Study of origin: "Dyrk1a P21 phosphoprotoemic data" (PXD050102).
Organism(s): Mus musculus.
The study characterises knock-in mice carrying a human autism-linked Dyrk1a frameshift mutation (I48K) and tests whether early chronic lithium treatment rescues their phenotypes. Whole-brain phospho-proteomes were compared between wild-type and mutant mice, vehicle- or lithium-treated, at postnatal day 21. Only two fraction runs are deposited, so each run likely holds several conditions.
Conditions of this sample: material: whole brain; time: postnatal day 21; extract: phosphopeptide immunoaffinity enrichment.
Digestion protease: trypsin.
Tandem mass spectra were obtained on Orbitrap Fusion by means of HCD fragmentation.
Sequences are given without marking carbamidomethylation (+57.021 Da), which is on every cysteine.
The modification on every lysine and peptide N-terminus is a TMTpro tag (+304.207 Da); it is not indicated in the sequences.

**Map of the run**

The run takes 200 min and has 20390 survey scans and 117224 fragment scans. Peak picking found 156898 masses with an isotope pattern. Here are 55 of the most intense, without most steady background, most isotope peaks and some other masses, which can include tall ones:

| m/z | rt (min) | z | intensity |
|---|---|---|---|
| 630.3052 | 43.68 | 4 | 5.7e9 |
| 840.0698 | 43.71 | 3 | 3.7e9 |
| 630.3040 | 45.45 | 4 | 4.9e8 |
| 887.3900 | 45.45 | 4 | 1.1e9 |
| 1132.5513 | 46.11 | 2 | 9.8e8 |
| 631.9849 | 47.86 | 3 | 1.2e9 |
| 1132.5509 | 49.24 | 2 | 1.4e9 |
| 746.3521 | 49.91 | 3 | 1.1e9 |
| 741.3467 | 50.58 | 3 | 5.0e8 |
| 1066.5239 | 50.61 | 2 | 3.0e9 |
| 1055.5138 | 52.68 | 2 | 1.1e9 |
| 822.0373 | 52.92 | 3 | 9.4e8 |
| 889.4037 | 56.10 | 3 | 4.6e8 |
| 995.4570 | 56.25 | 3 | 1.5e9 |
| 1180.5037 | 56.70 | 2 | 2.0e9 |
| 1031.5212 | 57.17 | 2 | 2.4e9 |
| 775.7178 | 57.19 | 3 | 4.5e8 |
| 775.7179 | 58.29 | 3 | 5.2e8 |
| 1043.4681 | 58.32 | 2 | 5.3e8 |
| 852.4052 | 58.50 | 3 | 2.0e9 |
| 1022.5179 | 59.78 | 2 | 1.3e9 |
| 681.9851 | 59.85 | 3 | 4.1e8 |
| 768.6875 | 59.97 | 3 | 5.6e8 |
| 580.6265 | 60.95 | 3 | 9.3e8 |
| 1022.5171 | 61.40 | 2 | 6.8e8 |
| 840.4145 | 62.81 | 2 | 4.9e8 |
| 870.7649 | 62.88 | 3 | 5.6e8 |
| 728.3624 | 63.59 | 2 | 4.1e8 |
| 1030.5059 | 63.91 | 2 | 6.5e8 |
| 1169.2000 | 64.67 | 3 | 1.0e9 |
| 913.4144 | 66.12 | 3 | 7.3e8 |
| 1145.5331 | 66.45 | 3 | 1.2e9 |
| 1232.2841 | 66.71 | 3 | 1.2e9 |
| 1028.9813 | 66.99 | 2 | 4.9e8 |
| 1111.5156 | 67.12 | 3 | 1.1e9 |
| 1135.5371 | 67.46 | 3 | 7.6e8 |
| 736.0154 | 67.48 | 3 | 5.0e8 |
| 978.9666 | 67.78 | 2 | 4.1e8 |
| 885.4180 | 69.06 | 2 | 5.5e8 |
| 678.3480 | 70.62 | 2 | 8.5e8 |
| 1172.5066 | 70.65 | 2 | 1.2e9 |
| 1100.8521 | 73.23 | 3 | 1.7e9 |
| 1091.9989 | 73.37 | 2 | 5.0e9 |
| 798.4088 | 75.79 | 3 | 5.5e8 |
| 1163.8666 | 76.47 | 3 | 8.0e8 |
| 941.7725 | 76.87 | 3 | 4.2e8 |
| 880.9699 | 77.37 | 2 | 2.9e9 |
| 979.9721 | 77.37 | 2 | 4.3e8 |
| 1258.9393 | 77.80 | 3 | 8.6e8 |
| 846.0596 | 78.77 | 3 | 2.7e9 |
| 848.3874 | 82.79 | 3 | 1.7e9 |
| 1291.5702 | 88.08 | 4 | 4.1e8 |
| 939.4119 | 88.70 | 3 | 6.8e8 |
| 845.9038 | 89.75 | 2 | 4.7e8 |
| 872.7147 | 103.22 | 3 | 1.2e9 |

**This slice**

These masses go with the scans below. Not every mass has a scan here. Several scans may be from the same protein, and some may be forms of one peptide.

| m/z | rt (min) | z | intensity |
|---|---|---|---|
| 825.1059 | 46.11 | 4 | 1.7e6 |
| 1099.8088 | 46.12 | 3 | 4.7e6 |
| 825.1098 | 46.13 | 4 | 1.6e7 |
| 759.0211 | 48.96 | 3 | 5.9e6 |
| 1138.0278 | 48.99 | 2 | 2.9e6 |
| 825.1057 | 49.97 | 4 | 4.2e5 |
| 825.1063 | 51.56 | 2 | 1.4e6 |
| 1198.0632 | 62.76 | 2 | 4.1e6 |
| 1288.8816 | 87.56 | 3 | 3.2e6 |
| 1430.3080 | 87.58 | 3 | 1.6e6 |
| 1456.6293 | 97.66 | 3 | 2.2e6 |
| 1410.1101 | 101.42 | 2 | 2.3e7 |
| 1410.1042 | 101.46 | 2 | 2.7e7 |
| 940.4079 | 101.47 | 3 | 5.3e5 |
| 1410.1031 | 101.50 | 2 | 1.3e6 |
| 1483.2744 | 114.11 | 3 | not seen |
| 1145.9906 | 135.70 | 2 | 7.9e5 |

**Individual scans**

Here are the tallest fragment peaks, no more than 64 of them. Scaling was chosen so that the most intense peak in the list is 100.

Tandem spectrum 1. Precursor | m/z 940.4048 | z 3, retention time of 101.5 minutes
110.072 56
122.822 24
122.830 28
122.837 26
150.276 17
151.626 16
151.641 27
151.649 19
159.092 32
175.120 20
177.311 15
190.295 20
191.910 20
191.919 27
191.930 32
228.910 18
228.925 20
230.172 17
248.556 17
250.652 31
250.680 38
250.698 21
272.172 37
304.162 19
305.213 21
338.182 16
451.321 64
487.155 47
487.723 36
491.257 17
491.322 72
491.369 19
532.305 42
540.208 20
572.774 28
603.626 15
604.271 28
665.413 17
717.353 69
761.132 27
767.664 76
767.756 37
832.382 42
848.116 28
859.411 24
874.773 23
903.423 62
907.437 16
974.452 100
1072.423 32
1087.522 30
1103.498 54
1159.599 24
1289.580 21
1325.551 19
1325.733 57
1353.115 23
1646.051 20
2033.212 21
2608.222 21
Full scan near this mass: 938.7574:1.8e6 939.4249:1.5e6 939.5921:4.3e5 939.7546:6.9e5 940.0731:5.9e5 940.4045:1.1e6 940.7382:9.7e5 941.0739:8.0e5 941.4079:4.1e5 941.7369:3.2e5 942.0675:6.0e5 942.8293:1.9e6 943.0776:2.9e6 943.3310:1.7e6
Sequence: SAS[+79.9663]PDDDLGSSNWEAADLGNEER
Conf.: fairly high, 90%
Other candidates: S[+79.9663]ASPDDDLGSSNWEAADLGNEER, very low, 10%
Positional isomers that this scan does not fully resolve.
From: Small acidic protein (Smap, Q9R0P4)
Fragment matches, taking the likeliest candidate: 159.092 [imm W] | 175.120 [y1] | 304.162 [y2] | 305.213 [whole tag] | 532.305 [b3-H3PO4] | 604.271 [y5] | 717.353 [y6] | 832.382 [y7] | 859.411 [b6-H3PO4] | 903.423 [y8] | 974.452 [y9] | 1072.423 [b7] | 1087.522 [b8-H3PO4] | 1103.498 [y10] | 1289.580 [y11]

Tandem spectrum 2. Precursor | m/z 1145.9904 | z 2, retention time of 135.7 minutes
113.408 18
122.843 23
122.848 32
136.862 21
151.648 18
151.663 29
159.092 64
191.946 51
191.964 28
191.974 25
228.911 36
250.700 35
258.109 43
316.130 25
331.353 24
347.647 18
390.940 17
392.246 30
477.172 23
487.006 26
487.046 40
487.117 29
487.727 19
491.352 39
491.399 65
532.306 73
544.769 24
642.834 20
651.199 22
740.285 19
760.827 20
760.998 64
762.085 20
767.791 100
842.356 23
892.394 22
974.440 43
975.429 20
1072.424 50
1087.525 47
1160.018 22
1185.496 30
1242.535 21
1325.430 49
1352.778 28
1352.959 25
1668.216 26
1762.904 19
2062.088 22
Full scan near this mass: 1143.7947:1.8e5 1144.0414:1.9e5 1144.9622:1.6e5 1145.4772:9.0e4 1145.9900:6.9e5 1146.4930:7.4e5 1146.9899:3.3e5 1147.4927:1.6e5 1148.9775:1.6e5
Sequence: SAS[+79.9663]PDDDLGSSNWEAADLG
Conf.: fairly high, 90%
Other candidates: none close
From: Small acidic protein (Smap, Q9R0P4)
Fragment matches: 159.092 [imm W] | 258.109 [AAD internal] | 392.246 [b1] | 532.306 [b3-H3PO4] | 842.356 [b5] | 974.440 [b7-H3PO4] | 1072.424 [b7] | 1087.525 [b8-H3PO4] | 1185.496 [b8] | 1242.535 [b9]

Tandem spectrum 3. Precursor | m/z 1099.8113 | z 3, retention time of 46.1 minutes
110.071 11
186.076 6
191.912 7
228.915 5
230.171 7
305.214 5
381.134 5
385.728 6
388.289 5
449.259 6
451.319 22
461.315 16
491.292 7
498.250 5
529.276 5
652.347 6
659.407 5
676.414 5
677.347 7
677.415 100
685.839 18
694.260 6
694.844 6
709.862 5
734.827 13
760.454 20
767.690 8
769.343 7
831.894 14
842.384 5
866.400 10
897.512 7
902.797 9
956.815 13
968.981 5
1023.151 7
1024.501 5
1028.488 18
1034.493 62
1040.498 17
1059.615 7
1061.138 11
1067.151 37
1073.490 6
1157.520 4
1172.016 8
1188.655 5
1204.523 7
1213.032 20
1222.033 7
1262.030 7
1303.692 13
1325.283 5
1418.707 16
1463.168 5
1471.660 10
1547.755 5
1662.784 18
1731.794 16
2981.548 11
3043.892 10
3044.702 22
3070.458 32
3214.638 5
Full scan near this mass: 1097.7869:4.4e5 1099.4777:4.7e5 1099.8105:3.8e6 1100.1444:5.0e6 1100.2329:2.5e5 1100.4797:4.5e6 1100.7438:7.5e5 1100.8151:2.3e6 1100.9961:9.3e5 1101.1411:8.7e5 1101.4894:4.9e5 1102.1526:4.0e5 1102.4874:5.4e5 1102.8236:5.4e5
Sequence: RPSTAIEEDDEDS[+79.9663]PSECHT[+79.9663]PEK
Conf.: high, 99%
Other candidates: none close
From: Apoptosis-resistant E3 ubiquitin protein ligase 1 (Arel1, Q8CHG5)
Fragment matches: 110.071 [imm H] | 305.214 [whole tag] | 449.259 [y5-H3PO4(2+)] | 451.319 [y1] | 461.315 [b1] | 498.250 [y5(2+)] | 529.276 [y6-H3PO4(2+)] | 652.347 [b9(2+)] | 659.407 [y3-H2O] | 677.415 [y3] | 685.839 [y9-H3PO4(2+)] | 709.862 [b10(2+)] | 734.827 [y9(2+)] | 760.454 [y4-H3PO4] | 769.343 [y10-H3PO4(2+)] | 831.894 [b12(2+)] | 866.400 [b13-H3PO4(2+)] | 897.512 [y5-H3PO4] | 1059.615 [b7] | 1067.151 [p-H3PO4(3+)] | 1188.655 [b8] | 1262.030 [b19-H3PO4(2+)] | 1303.692 [b9] | 1418.707 [b10] | 1547.755 [b11] | 1662.784 [b12] | 1731.794 [b13-H3PO4]

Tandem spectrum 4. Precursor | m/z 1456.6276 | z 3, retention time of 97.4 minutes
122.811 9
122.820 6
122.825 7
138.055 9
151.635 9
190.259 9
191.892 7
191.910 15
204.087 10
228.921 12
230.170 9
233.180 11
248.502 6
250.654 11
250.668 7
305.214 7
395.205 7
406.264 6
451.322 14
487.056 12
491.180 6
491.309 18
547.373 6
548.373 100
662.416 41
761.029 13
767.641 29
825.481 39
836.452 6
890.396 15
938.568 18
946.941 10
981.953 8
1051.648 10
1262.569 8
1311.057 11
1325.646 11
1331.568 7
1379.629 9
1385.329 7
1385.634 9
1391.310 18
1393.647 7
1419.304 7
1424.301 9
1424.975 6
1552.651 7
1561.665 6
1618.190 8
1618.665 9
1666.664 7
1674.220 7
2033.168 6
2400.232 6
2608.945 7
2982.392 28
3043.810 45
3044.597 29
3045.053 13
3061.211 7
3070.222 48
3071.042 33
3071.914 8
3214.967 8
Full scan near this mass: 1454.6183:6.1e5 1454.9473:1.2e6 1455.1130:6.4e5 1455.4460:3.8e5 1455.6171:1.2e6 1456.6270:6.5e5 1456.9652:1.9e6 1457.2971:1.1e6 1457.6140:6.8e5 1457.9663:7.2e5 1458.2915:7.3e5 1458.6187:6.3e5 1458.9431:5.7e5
Sequence: TGEEREEEEEEQISES[+79.9663]ES[+79.9663]EDEENEIIYNPK
Conf.: low, 40%
Other candidates: TGEEREEEEEEQIS[+79.9663]ES[+79.9663]ESEDEENEIIYNPK, very low, 25%; TGEEREEEEEEQIS[+79.9663]ESES[+79.9663]EDEENEIIYNPK, very low, 25%
Positional isomers that this scan does not fully resolve.
From: Splicing factor 3A subunit 3 (Sf3a3, Q9D554)
Fragment matches, taking the likeliest candidate: 305.214 [whole tag] | 406.264 [b1] | 451.322 [y1] | 548.373 [y2] | 662.416 [y3] | 825.481 [y4] | 890.396 [b12(2+)] | 938.568 [y5] | 946.941 [b13(2+)] | 981.953 [b14-NH3(2+)] | 1051.648 [y6] | 1393.647 [b9] | 1552.651 [y22(2+)] | 1666.664 [b25-H3PO4(2+)]

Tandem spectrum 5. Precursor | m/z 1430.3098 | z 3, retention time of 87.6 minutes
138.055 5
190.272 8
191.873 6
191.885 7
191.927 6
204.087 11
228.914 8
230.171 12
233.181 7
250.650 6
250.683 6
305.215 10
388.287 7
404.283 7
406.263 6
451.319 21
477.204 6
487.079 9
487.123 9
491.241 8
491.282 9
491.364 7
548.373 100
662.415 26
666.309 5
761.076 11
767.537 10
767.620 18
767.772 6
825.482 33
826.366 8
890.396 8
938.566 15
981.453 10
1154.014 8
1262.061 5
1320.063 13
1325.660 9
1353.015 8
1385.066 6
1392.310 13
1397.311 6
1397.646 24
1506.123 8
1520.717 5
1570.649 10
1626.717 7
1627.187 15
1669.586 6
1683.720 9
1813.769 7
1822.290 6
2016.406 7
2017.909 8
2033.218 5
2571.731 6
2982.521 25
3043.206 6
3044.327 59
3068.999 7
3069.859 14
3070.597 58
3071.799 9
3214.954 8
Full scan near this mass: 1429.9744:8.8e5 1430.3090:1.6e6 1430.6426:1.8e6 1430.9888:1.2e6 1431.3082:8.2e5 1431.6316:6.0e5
Sequence: TGEEREEEEEEQIS[+79.9663]ESESEDEEN[+0.9840]EIIYNPK
Conf.: fairly high, 85%
Other candidates: another sequence or form, very low, 15%
From: Splicing factor 3A subunit 3 (Sf3a3, Q9D554)
Fragment matches: 305.215 [whole tag] | 406.263 [b1] | 451.319 [y1] | 548.373 [y2] | 662.415 [y3] | 825.482 [y4] | 826.366 [b11(2+)] | 890.396 [b12(2+)] | 938.566 [y5] | 981.453 [b14-H3PO4(2+)] | 1154.014 [b17-H3PO4(2+)] | 1397.646 [p-H3PO4(3+)] | 1506.123 [b23-H3PO4(2+)] | 1570.649 [b24-H3PO4(2+)] | 1627.187 [b25-H3PO4(2+)] | 1683.720 [b26-H3PO4(2+)] | 1822.290 [b28-H3PO4(2+)]

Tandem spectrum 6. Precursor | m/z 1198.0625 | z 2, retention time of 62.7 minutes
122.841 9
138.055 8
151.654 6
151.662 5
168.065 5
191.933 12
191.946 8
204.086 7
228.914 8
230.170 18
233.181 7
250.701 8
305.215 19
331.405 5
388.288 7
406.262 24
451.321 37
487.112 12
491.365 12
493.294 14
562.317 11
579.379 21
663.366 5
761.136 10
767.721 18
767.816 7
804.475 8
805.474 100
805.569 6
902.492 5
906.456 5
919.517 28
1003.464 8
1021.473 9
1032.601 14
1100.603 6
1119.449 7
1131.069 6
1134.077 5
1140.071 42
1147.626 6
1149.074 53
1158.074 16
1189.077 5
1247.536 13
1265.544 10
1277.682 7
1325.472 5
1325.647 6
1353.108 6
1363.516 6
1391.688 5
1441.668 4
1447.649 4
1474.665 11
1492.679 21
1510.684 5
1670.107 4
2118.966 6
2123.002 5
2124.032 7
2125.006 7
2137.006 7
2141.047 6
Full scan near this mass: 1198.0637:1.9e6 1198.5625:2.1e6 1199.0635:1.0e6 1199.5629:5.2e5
Sequence: TSS[+79.9663]TNEDEDLNPEQK
Conf.: medium, 75%
Other candidates: TSST[+79.9663]NEDEDLNPEQK, very low, 20%
Positional isomers that this scan does not fully resolve.
From: Transcription factor 12 (Tcf12, Q61286)
Fragment matches, taking the likeliest candidate: 305.215 [whole tag] | 406.262 [b1] | 451.321 [y1] | 493.294 [b2] | 562.317 [b3-H3PO4] | 579.379 [y2] | 663.366 [b4-H3PO4] | 805.474 [y4] | 902.492 [y5-NH3] | 906.456 [b6-H3PO4] | 919.517 [y5] | 1021.473 [b7-H3PO4] | 1032.601 [y6] | 1119.449 [b7] | 1147.626 [y7] | 1149.074 [p-H3PO4(2+)] | 1265.544 [b9-H3PO4] | 1363.516 [b9] | 1391.688 [y9] | 1492.679 [b11-H3PO4]

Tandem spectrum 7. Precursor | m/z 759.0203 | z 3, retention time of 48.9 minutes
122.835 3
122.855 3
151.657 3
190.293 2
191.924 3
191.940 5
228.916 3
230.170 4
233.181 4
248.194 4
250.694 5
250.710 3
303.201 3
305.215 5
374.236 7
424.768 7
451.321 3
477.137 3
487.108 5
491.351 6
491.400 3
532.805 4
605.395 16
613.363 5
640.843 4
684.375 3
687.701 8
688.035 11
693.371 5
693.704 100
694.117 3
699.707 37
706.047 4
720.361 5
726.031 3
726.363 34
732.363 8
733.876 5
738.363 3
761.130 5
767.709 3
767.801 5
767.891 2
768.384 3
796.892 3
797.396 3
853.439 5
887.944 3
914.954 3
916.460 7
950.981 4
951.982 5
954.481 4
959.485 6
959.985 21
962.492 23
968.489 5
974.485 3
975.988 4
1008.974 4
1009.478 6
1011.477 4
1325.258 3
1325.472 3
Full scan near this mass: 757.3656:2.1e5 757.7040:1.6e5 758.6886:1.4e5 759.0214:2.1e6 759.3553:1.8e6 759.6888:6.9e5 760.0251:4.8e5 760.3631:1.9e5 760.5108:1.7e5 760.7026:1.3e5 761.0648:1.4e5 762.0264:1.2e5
Sequence: S[+79.9663]LGS[+79.9663]GESESESRPGK
Conf.: high, 98%
Other candidates: none close
From: Regulator of G-protein signaling 14 (Rgs14, P97492)
Fragment matches: 303.201 [y3(2+)] | 305.215 [whole tag] | 424.768 [y5(2+)] | 451.321 [y1] | 532.805 [y7(2+)] | 605.395 [y3] | 640.843 [y9(2+)] | 726.363 [p-H3PO4(3+)] | 733.876 [y11(2+)] | 768.384 [y12-H3PO4(2+)] | 796.892 [y13-H3PO4(2+)] | 797.396 [y13-H3PO4(2+) isotope] | 853.439 [y14-H3PO4(2+)]

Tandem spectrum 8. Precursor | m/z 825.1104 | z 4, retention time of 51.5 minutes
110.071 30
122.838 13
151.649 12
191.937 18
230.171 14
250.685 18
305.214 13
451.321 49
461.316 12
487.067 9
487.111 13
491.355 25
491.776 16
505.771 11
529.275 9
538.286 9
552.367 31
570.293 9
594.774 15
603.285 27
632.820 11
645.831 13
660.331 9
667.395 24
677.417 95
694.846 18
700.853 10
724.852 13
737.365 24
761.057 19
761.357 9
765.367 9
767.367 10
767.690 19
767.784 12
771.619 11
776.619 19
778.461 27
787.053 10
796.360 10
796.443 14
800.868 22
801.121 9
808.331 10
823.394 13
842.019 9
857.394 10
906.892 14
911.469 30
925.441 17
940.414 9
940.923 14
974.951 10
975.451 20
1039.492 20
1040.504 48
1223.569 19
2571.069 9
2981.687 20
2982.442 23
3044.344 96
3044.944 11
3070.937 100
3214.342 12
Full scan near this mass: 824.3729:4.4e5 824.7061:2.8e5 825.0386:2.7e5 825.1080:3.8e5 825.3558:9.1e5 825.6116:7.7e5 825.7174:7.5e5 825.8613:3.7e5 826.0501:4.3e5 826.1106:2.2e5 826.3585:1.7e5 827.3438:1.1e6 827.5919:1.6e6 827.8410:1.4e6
Sequence: RPS[+79.9663]TAIEEDDEDS[+79.9663]PSECHTPEK
Conf.: low, 50%
Other candidates: RPST[+79.9663]AIEEDDEDS[+79.9663]PSECHTPEK, low, 40%
Positional isomers that this scan does not fully resolve.
From: Apoptosis-resistant E3 ubiquitin protein ligase 1 (Arel1, Q8CHG5)
Fragment matches, taking the likeliest candidate: 110.071 [imm H] | 305.214 [whole tag] | 451.321 [y1] | 461.316 [b1] | 505.771 [b6(2+)] | 529.275 [y6-H2O(2+)] | 538.286 [y6(2+)] | 570.293 [b7(2+)] | 677.417 [y3] | 694.846 [y9(2+)] | 700.853 [b10-H3PO4(2+)] | 778.461 [y4]

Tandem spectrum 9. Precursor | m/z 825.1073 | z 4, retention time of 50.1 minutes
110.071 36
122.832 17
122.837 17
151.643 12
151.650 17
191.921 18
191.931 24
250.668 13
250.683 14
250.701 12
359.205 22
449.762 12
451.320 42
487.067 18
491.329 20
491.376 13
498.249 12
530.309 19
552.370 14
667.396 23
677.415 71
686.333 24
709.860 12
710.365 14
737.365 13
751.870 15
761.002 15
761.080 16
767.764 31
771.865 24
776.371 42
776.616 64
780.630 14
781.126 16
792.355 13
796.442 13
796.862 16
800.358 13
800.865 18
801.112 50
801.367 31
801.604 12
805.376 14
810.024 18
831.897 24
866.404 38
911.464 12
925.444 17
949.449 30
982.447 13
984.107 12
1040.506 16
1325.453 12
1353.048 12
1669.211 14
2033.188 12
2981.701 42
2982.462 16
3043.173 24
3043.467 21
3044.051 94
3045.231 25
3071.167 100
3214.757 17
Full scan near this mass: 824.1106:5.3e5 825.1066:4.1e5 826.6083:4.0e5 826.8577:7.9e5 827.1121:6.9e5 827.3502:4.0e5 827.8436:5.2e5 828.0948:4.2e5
Same neutral mass as scan 3, at another charge, but 4 min later. Shared peaks include that scan's b10(2+), b12(2+), y1, y3 and y5(2+).
Sequence: RPSTAIEEDDEDS[+79.9663]PSECHT[+79.9663]PEK
Conf.: fairly high, 85%
Other candidates: another sequence or form, very low, 15%
From: Apoptosis-resistant E3 ubiquitin protein ligase 1 (Arel1, Q8CHG5)
Fragment matches: 110.071 [imm H] | 451.320 [y1] | 498.249 [y5(2+)] | 530.309 [b7(2+)] | 677.415 [y3] | 709.860 [b10(2+)] | 710.365 [b10(2+) isotope] | 831.897 [b12(2+)] | 866.404 [b13-H3PO4(2+)]

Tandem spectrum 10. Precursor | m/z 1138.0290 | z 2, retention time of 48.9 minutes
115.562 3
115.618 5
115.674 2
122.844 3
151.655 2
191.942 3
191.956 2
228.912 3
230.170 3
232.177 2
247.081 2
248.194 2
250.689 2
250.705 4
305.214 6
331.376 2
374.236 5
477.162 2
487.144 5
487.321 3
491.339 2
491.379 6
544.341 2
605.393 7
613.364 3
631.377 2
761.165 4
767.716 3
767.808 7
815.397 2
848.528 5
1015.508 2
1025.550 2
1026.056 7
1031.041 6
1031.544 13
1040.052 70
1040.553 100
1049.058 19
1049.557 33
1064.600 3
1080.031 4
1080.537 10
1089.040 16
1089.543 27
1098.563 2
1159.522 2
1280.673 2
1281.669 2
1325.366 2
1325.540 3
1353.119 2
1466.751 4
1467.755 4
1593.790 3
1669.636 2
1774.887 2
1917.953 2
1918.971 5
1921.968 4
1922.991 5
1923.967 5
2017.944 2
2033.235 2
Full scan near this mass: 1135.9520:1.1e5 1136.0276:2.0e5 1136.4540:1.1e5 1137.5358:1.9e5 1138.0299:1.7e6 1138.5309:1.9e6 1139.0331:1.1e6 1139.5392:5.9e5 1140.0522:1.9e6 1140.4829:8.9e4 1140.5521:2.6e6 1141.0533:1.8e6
Sequence: S[+79.9663]LGS[+79.9663]GESESESRPGK
Conf.: fairly high, 85%
Other candidates: another sequence or form, very low, 15%
From: Regulator of G-protein signaling 14 (Rgs14, P97492)
Fragment matches: 305.214 [whole tag] | 487.321 [b2-H3PO4] | 544.341 [b3-H3PO4] | 605.393 [y3] | 848.528 [y5] | 1064.600 [y7] | 1089.040 [p-H3PO4(2+)] | 1089.543 [p-H3PO4(2+) isotope] | 1280.673 [y9] | 1281.669 [y9 isotope] | 1466.751 [y11] | 1467.755 [y11 isotope]

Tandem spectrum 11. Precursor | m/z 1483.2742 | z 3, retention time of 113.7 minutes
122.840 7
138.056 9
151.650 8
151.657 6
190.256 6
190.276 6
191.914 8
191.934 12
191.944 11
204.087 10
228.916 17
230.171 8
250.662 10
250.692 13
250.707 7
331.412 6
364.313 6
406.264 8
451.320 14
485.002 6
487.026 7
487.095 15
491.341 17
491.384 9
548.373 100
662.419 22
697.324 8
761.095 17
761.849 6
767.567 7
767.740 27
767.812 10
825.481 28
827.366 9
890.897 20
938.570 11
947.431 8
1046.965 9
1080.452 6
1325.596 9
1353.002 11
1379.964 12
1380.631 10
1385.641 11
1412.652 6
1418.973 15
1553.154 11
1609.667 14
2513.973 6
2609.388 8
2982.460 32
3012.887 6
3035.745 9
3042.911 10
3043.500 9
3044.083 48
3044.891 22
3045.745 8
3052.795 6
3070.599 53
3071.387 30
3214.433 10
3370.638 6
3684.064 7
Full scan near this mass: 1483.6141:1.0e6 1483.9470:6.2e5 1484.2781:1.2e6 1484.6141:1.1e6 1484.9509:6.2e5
Compared with scan 5, the neutral mass is about 158.89 Da heavier. Shared peaks include that scan's b1, y1, y2, y3, y4 and y5.
Sequence: TGEEREEEEEEQIS[+79.9663]ES[+79.9663]ES[+79.9663]EDEENEIIYNPK
Conf.: medium, 70%
Other candidates: another sequence or form, very low, 30%
From: Splicing factor 3A subunit 3 (Sf3a3, Q9D554), if the peptide is right
Fragment matches: 406.264 [b1] | 451.320 [y1] | 548.373 [y2] | 662.419 [y3] | 697.324 [b9(2+)] | 761.849 [b10(2+)] | 825.481 [y4] | 938.570 [y5] | 1046.965 [y14(2+)]

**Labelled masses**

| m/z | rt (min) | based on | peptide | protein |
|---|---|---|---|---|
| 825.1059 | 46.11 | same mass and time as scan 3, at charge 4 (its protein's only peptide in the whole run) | RPSTAIEEDDEDS[+79.9663]PSECHT[+79.9663]PEK | Arel1 (rests on one peptide) |
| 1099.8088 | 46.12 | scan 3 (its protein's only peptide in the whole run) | RPSTAIEEDDEDS[+79.9663]PSECHT[+79.9663]PEK | Arel1 (rests on one peptide) |
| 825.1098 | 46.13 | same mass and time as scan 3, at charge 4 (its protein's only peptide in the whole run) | RPSTAIEEDDEDS[+79.9663]PSECHT[+79.9663]PEK | Arel1 (rests on one peptide) |
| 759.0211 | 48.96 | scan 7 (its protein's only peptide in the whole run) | S[+79.9663]LGS[+79.9663]GESESESRPGK | Rgs14 (rests on one peptide) |
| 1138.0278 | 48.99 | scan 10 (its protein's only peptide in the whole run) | S[+79.9663]LGS[+79.9663]GESESESRPGK | Rgs14 (rests on one peptide) |
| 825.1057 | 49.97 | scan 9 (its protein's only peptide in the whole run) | RPSTAIEEDDEDS[+79.9663]PSECHT[+79.9663]PEK | Arel1 (rests on one peptide) |
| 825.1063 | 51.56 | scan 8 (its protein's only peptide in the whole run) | RPS[+79.9663]TAIEEDDEDS[+79.9663]PSECHTPEK (site uncertain) | Arel1 (rests on one peptide) |
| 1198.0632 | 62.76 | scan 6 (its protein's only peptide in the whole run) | TSS[+79.9663]TNEDEDLNPEQK (site uncertain) | Tcf12 (rests on one peptide) |
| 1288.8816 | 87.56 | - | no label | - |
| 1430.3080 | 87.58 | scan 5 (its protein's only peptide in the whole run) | TGEEREEEEEEQIS[+79.9663]ESESEDEEN[+0.9840]EIIYNPK | Sf3a3 (rests on one peptide) |
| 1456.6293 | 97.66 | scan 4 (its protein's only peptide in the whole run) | TGEEREEEEEEQISES[+79.9663]ES[+79.9663]EDEENEIIYNPK (site uncertain) | Sf3a3 (rests on one peptide) |
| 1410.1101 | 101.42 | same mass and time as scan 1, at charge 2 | SAS[+79.9663]PDDDLGSSNWEAADLGNEER (site uncertain) | Smap |
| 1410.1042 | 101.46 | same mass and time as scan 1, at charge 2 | SAS[+79.9663]PDDDLGSSNWEAADLGNEER (site uncertain) | Smap |
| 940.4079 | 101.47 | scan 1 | SAS[+79.9663]PDDDLGSSNWEAADLGNEER (site uncertain) | Smap |
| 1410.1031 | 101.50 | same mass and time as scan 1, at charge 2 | SAS[+79.9663]PDDDLGSSNWEAADLGNEER (site uncertain) | Smap |
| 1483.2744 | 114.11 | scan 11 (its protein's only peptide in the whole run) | TGEEREEEEEEQIS[+79.9663]ES[+79.9663]ES[+79.9663]EDEENEIIYNPK (uncertain) | Sf3a3, if the peptide is right (rests on one peptide) |
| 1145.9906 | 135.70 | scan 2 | SAS[+79.9663]PDDDLGSSNWEAADLG | Smap |

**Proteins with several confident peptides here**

- Scans 1 and 2: 2 peptides of Small acidic protein (Smap, Q9R0P4). These scans cover residues 15-37 of its 181 residues.